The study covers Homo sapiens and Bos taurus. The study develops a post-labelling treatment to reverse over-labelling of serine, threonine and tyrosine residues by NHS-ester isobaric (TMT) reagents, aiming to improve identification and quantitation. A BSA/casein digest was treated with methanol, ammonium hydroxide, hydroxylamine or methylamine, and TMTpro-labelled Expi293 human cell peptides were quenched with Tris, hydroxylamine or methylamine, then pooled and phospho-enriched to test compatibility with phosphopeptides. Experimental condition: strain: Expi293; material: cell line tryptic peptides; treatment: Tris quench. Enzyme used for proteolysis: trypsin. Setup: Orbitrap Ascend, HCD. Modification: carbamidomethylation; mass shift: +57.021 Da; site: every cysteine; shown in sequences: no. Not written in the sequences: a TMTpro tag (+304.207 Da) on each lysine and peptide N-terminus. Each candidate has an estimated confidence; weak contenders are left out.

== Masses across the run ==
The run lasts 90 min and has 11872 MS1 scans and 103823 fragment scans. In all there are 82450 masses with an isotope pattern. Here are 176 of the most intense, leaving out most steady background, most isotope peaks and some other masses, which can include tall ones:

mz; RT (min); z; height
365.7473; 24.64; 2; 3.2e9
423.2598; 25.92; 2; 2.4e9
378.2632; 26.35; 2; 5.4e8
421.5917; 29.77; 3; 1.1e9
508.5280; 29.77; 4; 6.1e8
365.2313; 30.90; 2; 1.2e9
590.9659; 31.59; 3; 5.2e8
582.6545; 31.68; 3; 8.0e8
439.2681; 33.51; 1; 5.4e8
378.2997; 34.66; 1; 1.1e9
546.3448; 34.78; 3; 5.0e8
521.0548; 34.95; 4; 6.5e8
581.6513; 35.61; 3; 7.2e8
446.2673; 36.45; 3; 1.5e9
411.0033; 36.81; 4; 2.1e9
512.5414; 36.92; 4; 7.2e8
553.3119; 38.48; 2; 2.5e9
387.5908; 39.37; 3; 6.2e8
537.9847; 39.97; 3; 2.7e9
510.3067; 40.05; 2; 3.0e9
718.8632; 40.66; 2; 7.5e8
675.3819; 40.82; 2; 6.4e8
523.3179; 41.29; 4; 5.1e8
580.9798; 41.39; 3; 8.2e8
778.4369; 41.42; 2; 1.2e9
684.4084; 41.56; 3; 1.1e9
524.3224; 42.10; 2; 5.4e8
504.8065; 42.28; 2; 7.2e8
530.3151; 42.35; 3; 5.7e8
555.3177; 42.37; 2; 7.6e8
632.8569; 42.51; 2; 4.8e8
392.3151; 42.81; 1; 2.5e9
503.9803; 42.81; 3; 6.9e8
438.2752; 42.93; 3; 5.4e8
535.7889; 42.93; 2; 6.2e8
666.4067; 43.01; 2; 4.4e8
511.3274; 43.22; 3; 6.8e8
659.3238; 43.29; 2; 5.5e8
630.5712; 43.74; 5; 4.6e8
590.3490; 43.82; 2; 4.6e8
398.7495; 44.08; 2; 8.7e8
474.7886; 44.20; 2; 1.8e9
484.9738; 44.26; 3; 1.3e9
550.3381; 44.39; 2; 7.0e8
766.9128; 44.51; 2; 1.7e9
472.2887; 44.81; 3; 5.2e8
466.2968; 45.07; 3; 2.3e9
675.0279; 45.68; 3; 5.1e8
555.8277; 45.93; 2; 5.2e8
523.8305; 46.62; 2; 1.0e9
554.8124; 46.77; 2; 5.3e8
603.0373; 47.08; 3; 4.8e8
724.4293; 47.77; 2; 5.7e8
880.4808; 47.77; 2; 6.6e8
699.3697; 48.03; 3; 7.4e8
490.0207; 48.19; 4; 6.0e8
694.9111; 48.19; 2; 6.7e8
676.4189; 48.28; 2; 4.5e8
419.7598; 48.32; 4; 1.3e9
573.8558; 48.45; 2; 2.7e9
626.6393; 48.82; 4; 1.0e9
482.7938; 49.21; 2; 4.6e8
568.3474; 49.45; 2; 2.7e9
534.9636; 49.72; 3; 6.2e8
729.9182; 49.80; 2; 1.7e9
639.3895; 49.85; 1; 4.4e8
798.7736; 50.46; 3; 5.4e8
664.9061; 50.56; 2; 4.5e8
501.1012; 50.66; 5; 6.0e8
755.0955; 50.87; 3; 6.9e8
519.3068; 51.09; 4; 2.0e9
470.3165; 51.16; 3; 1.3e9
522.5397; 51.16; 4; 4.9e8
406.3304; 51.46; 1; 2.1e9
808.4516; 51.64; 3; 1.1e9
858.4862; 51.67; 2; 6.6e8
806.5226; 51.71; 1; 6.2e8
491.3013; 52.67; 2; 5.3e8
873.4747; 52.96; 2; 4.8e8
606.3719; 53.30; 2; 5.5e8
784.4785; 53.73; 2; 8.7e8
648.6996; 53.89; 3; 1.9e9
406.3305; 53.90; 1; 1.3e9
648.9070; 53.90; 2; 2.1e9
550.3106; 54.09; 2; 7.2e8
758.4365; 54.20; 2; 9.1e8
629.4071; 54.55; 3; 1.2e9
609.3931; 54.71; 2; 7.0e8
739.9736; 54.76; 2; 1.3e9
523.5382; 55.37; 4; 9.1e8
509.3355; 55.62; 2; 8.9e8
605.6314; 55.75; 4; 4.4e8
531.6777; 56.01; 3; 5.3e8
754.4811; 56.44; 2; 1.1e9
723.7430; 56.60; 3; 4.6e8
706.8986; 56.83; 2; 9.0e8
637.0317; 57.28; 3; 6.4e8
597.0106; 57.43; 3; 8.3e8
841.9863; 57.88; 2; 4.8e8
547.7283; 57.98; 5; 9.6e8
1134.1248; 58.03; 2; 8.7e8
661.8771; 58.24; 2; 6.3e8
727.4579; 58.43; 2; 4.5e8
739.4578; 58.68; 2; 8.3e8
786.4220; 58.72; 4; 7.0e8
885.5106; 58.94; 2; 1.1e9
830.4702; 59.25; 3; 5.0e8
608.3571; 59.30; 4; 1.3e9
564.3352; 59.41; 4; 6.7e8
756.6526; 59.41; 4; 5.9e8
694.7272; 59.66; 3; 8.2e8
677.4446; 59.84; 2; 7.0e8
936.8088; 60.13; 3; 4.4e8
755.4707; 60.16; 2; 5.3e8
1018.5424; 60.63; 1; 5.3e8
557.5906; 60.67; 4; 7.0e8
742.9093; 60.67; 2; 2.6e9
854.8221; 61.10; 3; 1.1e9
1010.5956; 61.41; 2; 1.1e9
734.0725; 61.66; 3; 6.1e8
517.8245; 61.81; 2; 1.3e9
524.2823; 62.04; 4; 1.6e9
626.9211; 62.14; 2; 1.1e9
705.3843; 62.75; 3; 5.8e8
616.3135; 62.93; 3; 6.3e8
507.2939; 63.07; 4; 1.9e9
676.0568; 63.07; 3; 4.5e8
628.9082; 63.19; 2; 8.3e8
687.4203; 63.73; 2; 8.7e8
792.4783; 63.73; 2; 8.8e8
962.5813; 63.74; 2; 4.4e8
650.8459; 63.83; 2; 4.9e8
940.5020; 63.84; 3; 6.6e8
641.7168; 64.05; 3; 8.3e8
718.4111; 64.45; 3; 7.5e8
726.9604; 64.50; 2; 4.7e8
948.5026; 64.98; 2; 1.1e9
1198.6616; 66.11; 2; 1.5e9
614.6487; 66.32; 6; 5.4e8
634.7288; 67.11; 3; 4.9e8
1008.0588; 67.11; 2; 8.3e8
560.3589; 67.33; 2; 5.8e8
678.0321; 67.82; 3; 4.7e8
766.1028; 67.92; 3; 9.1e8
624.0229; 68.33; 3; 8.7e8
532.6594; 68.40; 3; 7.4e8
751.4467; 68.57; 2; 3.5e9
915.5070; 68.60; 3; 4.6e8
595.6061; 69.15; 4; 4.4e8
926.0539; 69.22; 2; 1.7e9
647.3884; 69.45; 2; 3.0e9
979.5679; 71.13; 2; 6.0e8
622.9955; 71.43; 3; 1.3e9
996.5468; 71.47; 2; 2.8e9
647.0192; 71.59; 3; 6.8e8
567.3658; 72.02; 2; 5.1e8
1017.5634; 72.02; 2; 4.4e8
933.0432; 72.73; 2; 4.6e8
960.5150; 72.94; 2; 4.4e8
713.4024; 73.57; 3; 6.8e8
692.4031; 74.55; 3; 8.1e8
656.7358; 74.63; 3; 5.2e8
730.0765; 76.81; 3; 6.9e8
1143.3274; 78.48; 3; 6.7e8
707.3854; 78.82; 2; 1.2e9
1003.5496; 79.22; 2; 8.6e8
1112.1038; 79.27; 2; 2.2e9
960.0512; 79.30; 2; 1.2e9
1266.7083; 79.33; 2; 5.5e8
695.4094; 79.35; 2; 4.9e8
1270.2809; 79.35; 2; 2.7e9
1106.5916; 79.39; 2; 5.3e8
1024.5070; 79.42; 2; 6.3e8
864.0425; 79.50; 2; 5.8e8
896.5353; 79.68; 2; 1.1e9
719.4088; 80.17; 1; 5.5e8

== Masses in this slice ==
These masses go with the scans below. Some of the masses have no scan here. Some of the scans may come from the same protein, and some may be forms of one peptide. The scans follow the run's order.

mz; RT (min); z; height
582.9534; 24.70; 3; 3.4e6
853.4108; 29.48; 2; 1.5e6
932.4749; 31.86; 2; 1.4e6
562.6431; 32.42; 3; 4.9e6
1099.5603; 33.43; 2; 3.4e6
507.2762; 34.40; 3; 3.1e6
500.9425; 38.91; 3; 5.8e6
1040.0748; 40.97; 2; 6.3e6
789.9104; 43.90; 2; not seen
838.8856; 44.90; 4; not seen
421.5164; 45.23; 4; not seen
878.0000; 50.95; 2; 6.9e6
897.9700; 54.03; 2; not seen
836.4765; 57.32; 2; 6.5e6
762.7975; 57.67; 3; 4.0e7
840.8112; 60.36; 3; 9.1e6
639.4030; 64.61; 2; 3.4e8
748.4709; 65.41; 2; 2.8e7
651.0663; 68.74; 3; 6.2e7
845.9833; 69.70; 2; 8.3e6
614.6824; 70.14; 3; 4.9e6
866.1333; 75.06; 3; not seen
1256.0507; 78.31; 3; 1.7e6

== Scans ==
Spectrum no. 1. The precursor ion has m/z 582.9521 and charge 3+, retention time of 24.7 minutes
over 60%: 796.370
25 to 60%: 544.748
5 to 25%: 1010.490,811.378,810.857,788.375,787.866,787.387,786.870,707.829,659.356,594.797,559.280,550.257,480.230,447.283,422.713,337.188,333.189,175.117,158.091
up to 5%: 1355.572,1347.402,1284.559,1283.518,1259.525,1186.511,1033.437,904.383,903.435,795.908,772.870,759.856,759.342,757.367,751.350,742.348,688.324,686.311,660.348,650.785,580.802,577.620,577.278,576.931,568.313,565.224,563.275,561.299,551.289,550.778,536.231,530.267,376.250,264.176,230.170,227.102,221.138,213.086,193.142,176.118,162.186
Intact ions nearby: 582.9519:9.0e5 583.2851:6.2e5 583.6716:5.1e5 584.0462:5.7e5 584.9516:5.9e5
Explained peaks: 175.117 [y1] | 333.189 [y3] | 559.280 [y5] | 688.324 [y6] | 422.713 [y7++] | 480.230 [y8++] | 544.748 [y9++] | 650.785 [y11++] | 686.311 [y12++] | 376.250 [b1] | 447.283 [b2] | 659.356 [b4] | 903.435 [b6] | 530.267 [b7++] | 594.797 [b8++] | 707.829 [b10++] | 751.350 [b11++] | 786.870 [b12++] | 158.091 [y1-NH3] | 536.231 [y9-NH3++] | 1186.511 [y10-NH3] | 1283.518 [y11-NH3] | 742.348 [b11-H2O++] | 577.278 [precursor-NH3+++] | 213.086 [internal-PD] | 227.102 [internal-EP]
First choice: AAPDEDREPESAR (confident, 99%)

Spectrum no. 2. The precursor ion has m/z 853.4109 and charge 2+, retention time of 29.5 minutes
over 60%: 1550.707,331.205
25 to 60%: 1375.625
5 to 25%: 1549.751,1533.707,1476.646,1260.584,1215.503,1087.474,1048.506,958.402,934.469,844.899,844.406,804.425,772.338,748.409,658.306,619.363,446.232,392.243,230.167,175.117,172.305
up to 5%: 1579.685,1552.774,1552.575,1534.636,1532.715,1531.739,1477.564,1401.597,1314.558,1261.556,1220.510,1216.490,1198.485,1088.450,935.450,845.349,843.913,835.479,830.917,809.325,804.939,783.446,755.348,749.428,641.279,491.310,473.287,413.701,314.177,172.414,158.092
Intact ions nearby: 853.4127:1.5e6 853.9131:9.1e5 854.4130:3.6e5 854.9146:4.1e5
Explained peaks: 175.117 [y1] | 331.205 [y3] | 446.232 [y4] | 658.306 [y6] | 772.338 [y7] | 958.402 [y9] | 1087.474 [y10] | 1215.503 [y11] | 1314.558 [y12] | 392.243 [b1] | 491.310 [b2] | 619.363 [b3] | 748.409 [b4] | 934.469 [b6] | 1048.506 [b7] | 1260.584 [b9] | 1375.625 [b10] | 1531.739 [b12] | 158.092 [y1-NH3] | 314.177 [y3-NH3] | 641.279 [y6-NH3] | 1198.485 [y11-NH3] | 844.406 [precursor-H2O++] | 844.899 [precursor-NH3++]
First choice: SVQEGENPDDGVR (confident, 99%)

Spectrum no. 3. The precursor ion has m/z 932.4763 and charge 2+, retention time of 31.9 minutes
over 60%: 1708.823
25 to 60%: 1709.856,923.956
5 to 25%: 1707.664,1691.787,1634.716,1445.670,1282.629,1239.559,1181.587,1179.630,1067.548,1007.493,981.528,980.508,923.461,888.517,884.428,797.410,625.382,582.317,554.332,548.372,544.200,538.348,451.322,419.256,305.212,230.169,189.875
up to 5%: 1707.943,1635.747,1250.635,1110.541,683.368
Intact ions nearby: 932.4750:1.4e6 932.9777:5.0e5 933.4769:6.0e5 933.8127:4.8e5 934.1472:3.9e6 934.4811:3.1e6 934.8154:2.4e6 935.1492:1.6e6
Explained peaks: 451.322 [y1] | 538.348 [y2] | 625.382 [y3] | 980.508 [y6] | 1067.548 [y7] | 1181.587 [y8] | 1282.629 [y9] | 419.256 [b1] | 582.317 [b2] | 683.368 [b3] | 797.410 [b4] | 884.428 [b5] | 1110.541 [b7] | 1239.559 [b8] | 554.332 [a2] | 923.461 [precursor-H2O++] | 923.956 [precursor-NH3++] | 305.212 [intact tag]
First choice: NYTNSPEESSK (confident, 99%)

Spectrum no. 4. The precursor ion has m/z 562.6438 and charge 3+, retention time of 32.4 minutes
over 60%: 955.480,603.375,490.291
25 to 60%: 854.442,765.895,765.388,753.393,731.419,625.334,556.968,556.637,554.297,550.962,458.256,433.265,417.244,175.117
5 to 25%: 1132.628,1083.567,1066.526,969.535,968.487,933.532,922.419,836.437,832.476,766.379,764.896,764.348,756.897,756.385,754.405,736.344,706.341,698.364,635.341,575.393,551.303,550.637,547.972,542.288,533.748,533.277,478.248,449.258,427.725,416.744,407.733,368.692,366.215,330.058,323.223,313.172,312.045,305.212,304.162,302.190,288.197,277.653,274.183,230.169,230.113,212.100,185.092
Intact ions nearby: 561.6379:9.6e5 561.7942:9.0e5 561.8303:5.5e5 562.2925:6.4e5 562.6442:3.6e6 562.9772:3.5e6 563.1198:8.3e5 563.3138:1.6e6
Explained peaks: 175.117 [y1] | 304.162 [y2] | 417.244 [y3] | 554.297 [y4] | 277.653 [y4++] | 625.334 [y5] | 313.172 [y5++] | 753.393 [y6] | 854.442 [y7] | 427.725 [y7++] | 955.480 [y8] | 478.248 [y8++] | 433.265 [b1] | 490.291 [b2] | 603.375 [b3] | 731.419 [b4] | 832.476 [b5] | 933.532 [b6] | 1132.628 [b8] | 635.341 [b9++] | 368.692 [y6-NH3++] | 836.437 [y7-H2O] | 1066.526 [y9-NH3] | 533.277 [y9-H2O++] | 556.637 [precursor-H2O+++] | 556.968 [precursor-NH3+++] | 212.100 [internal-QT-H2O] | 230.113 [internal-QT] | 305.212 [intact tag]
First choice: QGLQTTQAHLER (confident, 99%)

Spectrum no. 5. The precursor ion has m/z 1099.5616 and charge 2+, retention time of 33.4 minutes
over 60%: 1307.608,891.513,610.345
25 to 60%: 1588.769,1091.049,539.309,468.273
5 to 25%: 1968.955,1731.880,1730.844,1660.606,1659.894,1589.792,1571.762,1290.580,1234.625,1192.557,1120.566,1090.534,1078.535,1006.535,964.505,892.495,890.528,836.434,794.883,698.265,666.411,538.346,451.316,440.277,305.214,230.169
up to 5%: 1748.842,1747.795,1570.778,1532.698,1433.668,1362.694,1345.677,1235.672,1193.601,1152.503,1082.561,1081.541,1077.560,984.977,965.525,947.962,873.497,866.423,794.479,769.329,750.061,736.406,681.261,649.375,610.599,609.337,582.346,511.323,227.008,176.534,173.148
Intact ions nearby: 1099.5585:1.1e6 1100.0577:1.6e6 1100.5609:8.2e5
Explained peaks: 451.316 [y1] | 538.346 [y2] | 666.411 [y3] | 891.513 [y5] | 1006.535 [y6] | 1120.566 [y7] | 1234.625 [y8] | 1362.694 [y9] | 1588.769 [y11] | 794.883 [y11++] | 1730.844 [y13] | 468.273 [b1] | 539.309 [b2] | 610.345 [b3] | 836.434 [b5] | 964.505 [b6] | 1078.535 [b7] | 1307.608 [b9] | 1532.698 [b11] | 1747.795 [b13] | 649.375 [y3-NH3] | 873.497 [y5-H2O] | 1570.778 [y11-H2O] | 1571.762 [y11-NH3] | 1290.580 [b9-NH3] | 440.277 [a1] | 582.346 [a3] | 1091.049 [precursor-NH3++] | 698.265 [internal-PEQNND] | 305.214 [intact tag]
First choice: YAAPEQNNDPQQSK (confident, 99%)

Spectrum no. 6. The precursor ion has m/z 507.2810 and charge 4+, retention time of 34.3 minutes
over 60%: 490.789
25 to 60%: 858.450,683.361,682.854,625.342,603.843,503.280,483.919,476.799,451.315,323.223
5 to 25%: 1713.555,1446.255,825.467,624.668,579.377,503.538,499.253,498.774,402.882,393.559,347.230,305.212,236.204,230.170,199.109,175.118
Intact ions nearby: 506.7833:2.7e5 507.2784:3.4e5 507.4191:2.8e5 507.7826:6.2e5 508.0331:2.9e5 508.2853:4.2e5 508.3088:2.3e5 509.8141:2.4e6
Explained peaks: none made
First choice: no reliable match

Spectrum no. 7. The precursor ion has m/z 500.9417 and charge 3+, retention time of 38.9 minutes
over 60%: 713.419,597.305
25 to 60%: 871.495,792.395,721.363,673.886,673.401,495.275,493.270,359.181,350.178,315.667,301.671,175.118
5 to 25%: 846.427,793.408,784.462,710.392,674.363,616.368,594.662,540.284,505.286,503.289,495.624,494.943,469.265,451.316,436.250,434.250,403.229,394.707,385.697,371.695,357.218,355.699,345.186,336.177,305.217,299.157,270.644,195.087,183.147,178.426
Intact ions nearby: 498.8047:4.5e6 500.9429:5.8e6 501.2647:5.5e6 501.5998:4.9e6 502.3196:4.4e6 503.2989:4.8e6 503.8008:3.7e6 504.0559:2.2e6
Explained peaks: 175.118 [y1] | 503.289 [y4] | 616.368 [y5] | 713.419 [y6] | 357.218 [y6++] | 784.462 [y7] | 871.495 [y8] | 436.250 [b1] | 493.270 [b2] | 315.667 [b3++] | 359.181 [b4++] | 394.707 [b5++] | 350.178 [b4-H2O++] | 385.697 [b5-H2O++] | 494.943 [precursor-H2O+++] | 495.275 [precursor-NH3+++] | 195.087 [internal-GH]
First choice: MGHSAPLTNIR (confident, 99%)

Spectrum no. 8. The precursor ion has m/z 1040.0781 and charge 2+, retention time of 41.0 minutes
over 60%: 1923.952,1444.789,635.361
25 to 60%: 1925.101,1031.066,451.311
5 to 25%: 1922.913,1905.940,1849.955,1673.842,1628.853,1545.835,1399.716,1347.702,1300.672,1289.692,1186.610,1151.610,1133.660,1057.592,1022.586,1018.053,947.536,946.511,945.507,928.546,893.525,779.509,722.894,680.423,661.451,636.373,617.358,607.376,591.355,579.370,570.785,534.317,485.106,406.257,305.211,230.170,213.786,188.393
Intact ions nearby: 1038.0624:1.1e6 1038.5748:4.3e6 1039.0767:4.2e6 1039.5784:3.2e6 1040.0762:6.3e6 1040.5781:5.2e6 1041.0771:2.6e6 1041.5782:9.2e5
Explained peaks: 451.311 [y1] | 579.370 [y2] | 680.423 [y3] | 779.509 [y4] | 893.525 [y5] | 1022.586 [y6] | 1151.610 [y7] | 1444.789 [y10] | 722.894 [y10++] | 1545.835 [y11] | 406.257 [b1] | 534.317 [b2] | 635.361 [b3] | 928.546 [b6] | 1057.592 [b7] | 1186.610 [b8] | 1300.672 [b9] | 1399.716 [b10] | 1628.853 [b12] | 617.358 [b3-H2O] | 607.376 [a3] | 1031.066 [precursor-H2O++] | 305.211 [intact tag]
First choice: TQTPPVEENVTQK (confident, 99%)

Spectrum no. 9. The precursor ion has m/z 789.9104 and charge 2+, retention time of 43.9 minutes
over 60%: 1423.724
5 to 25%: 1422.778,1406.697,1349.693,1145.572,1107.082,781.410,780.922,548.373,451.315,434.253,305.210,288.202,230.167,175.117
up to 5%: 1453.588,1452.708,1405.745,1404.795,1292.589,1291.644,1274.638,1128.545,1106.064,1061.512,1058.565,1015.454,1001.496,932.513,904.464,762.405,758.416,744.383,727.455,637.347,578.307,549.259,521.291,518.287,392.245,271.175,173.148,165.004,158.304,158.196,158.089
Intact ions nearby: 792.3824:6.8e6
Explained peaks: 175.117 [y1] | 288.202 [y2] | 518.287 [y4] | 904.464 [y8] | 1058.565 [y10] | 1145.572 [y11] | 434.253 [b1] | 521.291 [b2] | 578.307 [b3] | 762.405 [b5] | 932.513 [b7] | 1291.644 [b10] | 158.089 [y1-NH3] | 271.175 [y2-NH3] | 1128.545 [y11-NH3] | 744.383 [b5-H2O] | 780.922 [precursor-H2O++] | 781.410 [precursor-NH3++]
First choice: ESGPSGIETELR (confident, 99%)

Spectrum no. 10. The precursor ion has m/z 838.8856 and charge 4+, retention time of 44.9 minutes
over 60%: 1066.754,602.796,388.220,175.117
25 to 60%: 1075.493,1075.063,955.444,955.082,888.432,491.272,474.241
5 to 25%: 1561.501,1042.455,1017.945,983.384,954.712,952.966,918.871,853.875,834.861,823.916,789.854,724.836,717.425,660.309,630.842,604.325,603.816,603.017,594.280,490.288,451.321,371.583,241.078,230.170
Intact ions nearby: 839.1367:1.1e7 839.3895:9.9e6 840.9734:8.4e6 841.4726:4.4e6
Explained peaks: 175.117 [y1] | 490.288 [y4] | 388.220 [y6++] | 474.241 [y8++] | 602.796 [y10++] | 660.309 [y11++] | 724.836 [y12++] | 853.875 [y14++] | 491.272 [b2] | 823.916 [b11++] | 888.432 [b12++] | 952.966 [b13++] | 955.082 [b21+++] | 594.280 [y10-NH3++]
First choice: ADLLQREEEEEEEEDQEGDRETTIR (fairly confident, 90%)

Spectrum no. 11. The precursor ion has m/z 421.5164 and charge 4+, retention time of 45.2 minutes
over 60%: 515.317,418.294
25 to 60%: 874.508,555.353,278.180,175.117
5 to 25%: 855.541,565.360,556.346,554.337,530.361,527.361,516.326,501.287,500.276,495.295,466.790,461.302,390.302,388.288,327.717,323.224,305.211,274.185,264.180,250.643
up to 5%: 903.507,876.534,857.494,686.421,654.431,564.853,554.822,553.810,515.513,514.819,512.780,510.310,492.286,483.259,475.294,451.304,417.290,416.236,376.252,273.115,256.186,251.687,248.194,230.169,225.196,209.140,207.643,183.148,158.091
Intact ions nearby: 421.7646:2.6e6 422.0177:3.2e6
Explained peaks: 175.117 [y1] | 500.276 [y4] | 250.643 [y4++] | 466.790 [y5++] | 515.317 [y6++] | 564.853 [y7++] | 418.294 [b1] | 555.353 [b2] | 278.180 [b2++] | 327.717 [b3++] | 158.091 [y1-NH3] | 273.115 [y2-NH3] | 483.259 [y4-NH3] | 556.346 [y7-NH3++] | 390.302 [a1] | 527.361 [a2] | 530.361 [internal-PK] | 305.211 [intact tag]
First choice: IHVPKPLDR (confident, 99%)

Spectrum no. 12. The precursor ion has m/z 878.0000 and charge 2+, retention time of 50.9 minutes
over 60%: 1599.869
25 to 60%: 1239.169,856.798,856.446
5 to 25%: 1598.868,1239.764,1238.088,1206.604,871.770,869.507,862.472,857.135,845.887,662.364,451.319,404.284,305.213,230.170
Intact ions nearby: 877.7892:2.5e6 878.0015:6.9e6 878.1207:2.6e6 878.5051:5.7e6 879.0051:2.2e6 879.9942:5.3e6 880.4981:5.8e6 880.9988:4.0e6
Explained peaks: none made
First choice: none found

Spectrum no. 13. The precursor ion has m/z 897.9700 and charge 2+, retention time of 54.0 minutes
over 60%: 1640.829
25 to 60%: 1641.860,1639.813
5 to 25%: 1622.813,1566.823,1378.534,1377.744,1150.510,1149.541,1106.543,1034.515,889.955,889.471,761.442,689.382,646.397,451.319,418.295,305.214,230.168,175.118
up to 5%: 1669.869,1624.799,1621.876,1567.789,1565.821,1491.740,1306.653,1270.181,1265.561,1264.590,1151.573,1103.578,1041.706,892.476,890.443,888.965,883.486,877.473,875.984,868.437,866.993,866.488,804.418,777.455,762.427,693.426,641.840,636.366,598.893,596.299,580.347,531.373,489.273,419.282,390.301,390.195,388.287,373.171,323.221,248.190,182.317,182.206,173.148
Explained peaks: 175.118 [y1] | 489.273 [y4] | 689.382 [y6] | 804.418 [y7] | 1034.515 [y9] | 1149.541 [y10] | 1264.590 [y11] | 418.295 [b1] | 531.373 [b2] | 646.397 [b3] | 761.442 [b4] | 1106.543 [b7] | 1306.653 [b9] | 390.301 [a1] | 888.965 [precursor-H2O++] | 889.471 [precursor-NH3++] | 305.214 [intact tag]
First choice: ILDDTEDTVVSQR (confident, 99%)

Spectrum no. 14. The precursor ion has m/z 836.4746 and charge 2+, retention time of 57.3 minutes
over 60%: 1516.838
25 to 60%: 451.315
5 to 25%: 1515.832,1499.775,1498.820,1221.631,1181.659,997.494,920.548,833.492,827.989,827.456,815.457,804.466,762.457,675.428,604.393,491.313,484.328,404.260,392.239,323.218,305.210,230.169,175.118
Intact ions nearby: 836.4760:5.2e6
Explained peaks: 451.315 [y1] | 1181.659 [y8] | 392.239 [b1] | 491.313 [b2] | 604.393 [b3] | 675.428 [b4] | 762.457 [b5] | 833.492 [b6] | 920.548 [b7] | 1221.631 [b9] | 827.456 [precursor-H2O++] | 305.210 [intact tag]
First choice: SVLASASWDK (confident, 99%)

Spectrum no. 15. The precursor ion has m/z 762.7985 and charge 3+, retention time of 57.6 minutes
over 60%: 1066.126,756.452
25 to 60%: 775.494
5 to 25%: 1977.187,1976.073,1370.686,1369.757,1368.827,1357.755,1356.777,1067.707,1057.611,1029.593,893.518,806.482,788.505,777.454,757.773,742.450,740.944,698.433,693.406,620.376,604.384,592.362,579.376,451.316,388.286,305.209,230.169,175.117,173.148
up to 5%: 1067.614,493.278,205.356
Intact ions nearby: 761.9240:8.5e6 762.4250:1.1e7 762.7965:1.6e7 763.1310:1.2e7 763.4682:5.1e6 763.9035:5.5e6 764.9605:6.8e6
Explained peaks: 451.316 [y1] | 579.376 [y2] | 775.494 [y4] | 740.944 [y7++] | 592.362 [b3] | 693.406 [b4] | 806.482 [b5] | 893.518 [b6] | 756.452 [b8++]
First choice: STVTLSWKPVQK (confident, 99%)

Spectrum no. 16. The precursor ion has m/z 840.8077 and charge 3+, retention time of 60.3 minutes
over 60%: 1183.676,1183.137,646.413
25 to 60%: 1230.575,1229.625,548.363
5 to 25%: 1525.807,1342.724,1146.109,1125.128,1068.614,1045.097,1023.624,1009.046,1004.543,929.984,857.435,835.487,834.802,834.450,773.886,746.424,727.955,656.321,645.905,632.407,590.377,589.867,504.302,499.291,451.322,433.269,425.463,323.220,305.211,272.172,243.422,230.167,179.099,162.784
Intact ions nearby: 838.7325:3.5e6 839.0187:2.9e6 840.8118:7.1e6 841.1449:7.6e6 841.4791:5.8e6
Explained peaks: 272.172 [y2] | 499.291 [y4] | 857.435 [y8] | 1229.625 [y11] | 1342.724 [y12] | 1009.046 [y15++] | 433.269 [b1] | 504.302 [b2] | 589.867 [b5++] | 646.413 [b6++] | 1068.614 [b14++] | 1125.128 [b15++] | 834.802 [precursor-H2O+++] | 305.211 [intact tag]
First choice: QAIKELPQFATGENLPR (confident, 99%)

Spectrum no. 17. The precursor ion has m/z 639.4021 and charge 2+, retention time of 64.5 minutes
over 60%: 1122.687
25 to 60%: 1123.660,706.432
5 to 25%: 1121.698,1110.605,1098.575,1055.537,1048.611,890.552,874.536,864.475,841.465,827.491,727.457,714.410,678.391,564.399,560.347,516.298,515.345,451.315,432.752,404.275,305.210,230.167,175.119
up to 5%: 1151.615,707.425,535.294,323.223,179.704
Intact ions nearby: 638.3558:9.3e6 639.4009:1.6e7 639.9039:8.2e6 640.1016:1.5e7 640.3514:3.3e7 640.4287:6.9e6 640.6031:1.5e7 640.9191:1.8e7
Explained peaks: 451.315 [y1] | 706.432 [y4] | 874.536 [y6] | 404.275 [b1] | 827.491 [b6] | 305.210 [intact tag]
First choice: VAPSPAK (leaning, 75%)

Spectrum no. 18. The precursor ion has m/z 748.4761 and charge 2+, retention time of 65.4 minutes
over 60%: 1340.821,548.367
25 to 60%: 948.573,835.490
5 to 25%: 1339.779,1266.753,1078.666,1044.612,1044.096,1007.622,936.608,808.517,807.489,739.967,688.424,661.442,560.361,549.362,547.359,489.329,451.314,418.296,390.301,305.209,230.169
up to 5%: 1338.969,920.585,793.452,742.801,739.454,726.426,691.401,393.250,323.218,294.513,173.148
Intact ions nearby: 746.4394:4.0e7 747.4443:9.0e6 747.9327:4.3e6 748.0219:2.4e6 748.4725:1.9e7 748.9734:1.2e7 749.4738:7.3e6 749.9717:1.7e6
Explained peaks: 451.314 [y1] | 548.367 [y2] | 661.442 [y3] | 808.517 [y4] | 1007.622 [y6] | 418.296 [b1] | 489.329 [b2] | 560.361 [b3] | 688.424 [b4] | 835.490 [b5] | 948.573 [b6] | 390.301 [a1] | 920.585 [a6] | 739.967 [precursor-NH3++] | 305.209 [intact tag]
First choice: LAAQFIPK (confident, 99%)

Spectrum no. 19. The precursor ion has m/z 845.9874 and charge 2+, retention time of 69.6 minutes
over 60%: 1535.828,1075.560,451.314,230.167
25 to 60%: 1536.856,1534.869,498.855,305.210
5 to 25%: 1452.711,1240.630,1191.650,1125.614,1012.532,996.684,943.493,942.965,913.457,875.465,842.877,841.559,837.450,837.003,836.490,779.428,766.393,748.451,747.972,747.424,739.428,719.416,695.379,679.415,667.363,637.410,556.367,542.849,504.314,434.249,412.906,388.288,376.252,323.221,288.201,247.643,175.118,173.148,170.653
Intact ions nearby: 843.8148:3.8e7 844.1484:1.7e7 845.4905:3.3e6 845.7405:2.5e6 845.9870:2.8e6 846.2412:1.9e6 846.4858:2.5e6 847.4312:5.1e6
Explained peaks: 451.314 [y1] | 679.415 [y3] | 434.249 [b1] | 766.393 [b4] | 913.457 [b5] | 1012.532 [b6] | 1125.614 [b7] | 1240.630 [b8] | 667.363 [a3] | 837.450 [precursor-NH3++] | 305.210 [intact tag]
First choice: EFNAFVLDK (fairly confident, 85%)

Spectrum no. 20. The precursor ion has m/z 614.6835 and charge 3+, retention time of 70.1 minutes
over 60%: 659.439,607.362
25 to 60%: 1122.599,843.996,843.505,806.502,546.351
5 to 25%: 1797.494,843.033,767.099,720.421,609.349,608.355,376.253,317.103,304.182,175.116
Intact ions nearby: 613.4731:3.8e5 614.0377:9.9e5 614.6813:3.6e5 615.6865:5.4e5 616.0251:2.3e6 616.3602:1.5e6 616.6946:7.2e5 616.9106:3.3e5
Explained peaks: 175.116 [y1] | 607.362 [y5] | 304.182 [y5++] | 376.253 [b1] | 546.351 [b3] | 659.439 [b4] | 806.502 [b5] | 1122.599 [b8] | 317.103 [internal-SND]
First choice: ALGLFSNDIPHVVR (confident, 99%)

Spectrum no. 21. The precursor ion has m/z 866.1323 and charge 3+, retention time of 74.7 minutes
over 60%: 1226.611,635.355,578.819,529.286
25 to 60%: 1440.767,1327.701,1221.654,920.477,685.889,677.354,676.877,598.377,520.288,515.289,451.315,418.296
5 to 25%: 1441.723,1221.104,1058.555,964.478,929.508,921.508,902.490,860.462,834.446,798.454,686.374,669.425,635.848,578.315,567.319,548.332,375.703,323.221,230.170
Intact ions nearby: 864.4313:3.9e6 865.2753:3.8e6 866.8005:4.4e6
Explained peaks: 451.315 [y1] | 598.377 [y2] | 669.425 [y3] | 798.454 [y4] | 929.508 [y5] | 1058.555 [y6] | 1226.611 [y8] | 1327.701 [y9] | 1440.767 [y10] | 418.296 [b1] | 529.286 [b7++] | 578.819 [b8++] | 635.355 [b9++] | 685.889 [b10++] | 834.446 [b13++] | 964.478 [b15++] | 902.490 [b6-H2O] | 520.288 [b7-H2O++] | 676.877 [b10-H2O++] | 860.462 [precursor-NH3+++]
First choice: LPNFGSHVLTPAEMEAFK (confident, 99%)

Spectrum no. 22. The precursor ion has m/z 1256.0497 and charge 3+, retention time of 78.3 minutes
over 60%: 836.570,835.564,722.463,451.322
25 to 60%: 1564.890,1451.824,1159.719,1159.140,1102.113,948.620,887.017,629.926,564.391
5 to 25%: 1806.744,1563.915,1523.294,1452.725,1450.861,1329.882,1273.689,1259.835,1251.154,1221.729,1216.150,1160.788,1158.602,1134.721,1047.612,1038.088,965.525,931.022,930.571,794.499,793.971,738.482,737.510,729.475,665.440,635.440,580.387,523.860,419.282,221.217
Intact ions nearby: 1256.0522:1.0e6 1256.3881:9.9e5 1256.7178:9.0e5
Explained peaks: 451.322 [y1] | 564.391 [y2] | 635.440 [y3] | 722.463 [y4] | 835.564 [y5] | 948.620 [y6] | 1134.721 [y8] | 1450.861 [y11] | 1563.915 [y12] | 737.510 [b1] | 836.570 [b2] | 523.860 [b4++] | 629.926 [b6++] | 1329.882 [b7] | 729.475 [b8++] | 887.017 [b11++] | 930.571 [b12++] | 1038.088 [b14++] | 1102.113 [b15++]
First choice: KVPILVAQEGESSQQLNDSSVIISALK (confident, 99%)

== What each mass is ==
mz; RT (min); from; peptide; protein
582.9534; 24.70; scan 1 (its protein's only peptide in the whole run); AAPDEDREPESAR; ARID3A (rests on one peptide)
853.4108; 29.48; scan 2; SVQEGENPDDGVR; RBM34
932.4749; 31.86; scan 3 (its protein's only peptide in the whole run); NYTNSPEESSK; IMPACT (rests on one peptide)
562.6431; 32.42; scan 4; QGLQTTQAHLER; GAPVD1
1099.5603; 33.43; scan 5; YAAPEQNNDPQQSK; WDR36
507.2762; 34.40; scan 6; unknown; -
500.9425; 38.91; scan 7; MGHSAPLTNIR; WDR36
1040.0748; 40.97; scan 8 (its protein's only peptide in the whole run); TQTPPVEENVTQK; METTL2B (rests on one peptide)
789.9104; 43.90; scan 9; ESGPSGIETELR; WDR36
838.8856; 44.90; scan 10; ADLLQREEEEEEEEDQEGDRETTIR; PWP2
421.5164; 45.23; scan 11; IHVPKPLDR; POGLUT3
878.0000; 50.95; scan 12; unknown; -
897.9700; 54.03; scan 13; ILDDTEDTVVSQR; RBM34
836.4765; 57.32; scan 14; SVLASASWDK; PWP2
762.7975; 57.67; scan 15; STVTLSWKPVQK; API5
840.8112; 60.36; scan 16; QAIKELPQFATGENLPR; API5
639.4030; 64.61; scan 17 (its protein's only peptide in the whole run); VAPSPAK (uncertain); TCOF1, if the peptide is right (rests on one peptide)
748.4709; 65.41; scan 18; LAAQFIPK; API5
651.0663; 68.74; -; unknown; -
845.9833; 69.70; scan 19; EFNAFVLDK; PWP2
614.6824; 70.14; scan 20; ALGLFSNDIPHVVR; WDR36
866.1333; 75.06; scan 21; LPNFGSHVLTPAEMEAFK; GAPVD1
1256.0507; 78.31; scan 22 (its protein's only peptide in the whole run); KVPILVAQEGESSQQLNDSSVIISALK; PTGES2 (rests on one peptide)

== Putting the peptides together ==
- Scans 2 and 13: 2 peptides of RNA-binding protein 34 (RBM34, P42696). These scans cover residues 14-26 and 157-169 of its 430 residues.
- Scans 4 and 21: 2 peptides of GTPase-activating protein and VPS9 domain-containing protein 1 (GAPVD1, Q14C86). These scans cover residues 871-888 and 1222-1233 of its 1478 residues.
- Scans 5, 7, 9 and 20: 4 peptides of WD repeat-containing protein 36 (WDR36, Q8NI36). These scans cover residues 19-32, 320-330, 745-758 and 793-804 of its 895 residues.
- Scans 10, 14 and 19: 3 peptides of Periodic tryptophan protein 2 homolog (PWP2, Q15269). These scans cover residues 130-138, 234-258 and 514-523 of its 919 residues.
- Scans 15, 16 and 18: 3 peptides of Apoptosis inhibitor 5 (API5, Q9BZZ5). These scans cover residues 44-51, 81-97 and 437-448 of its 524 residues.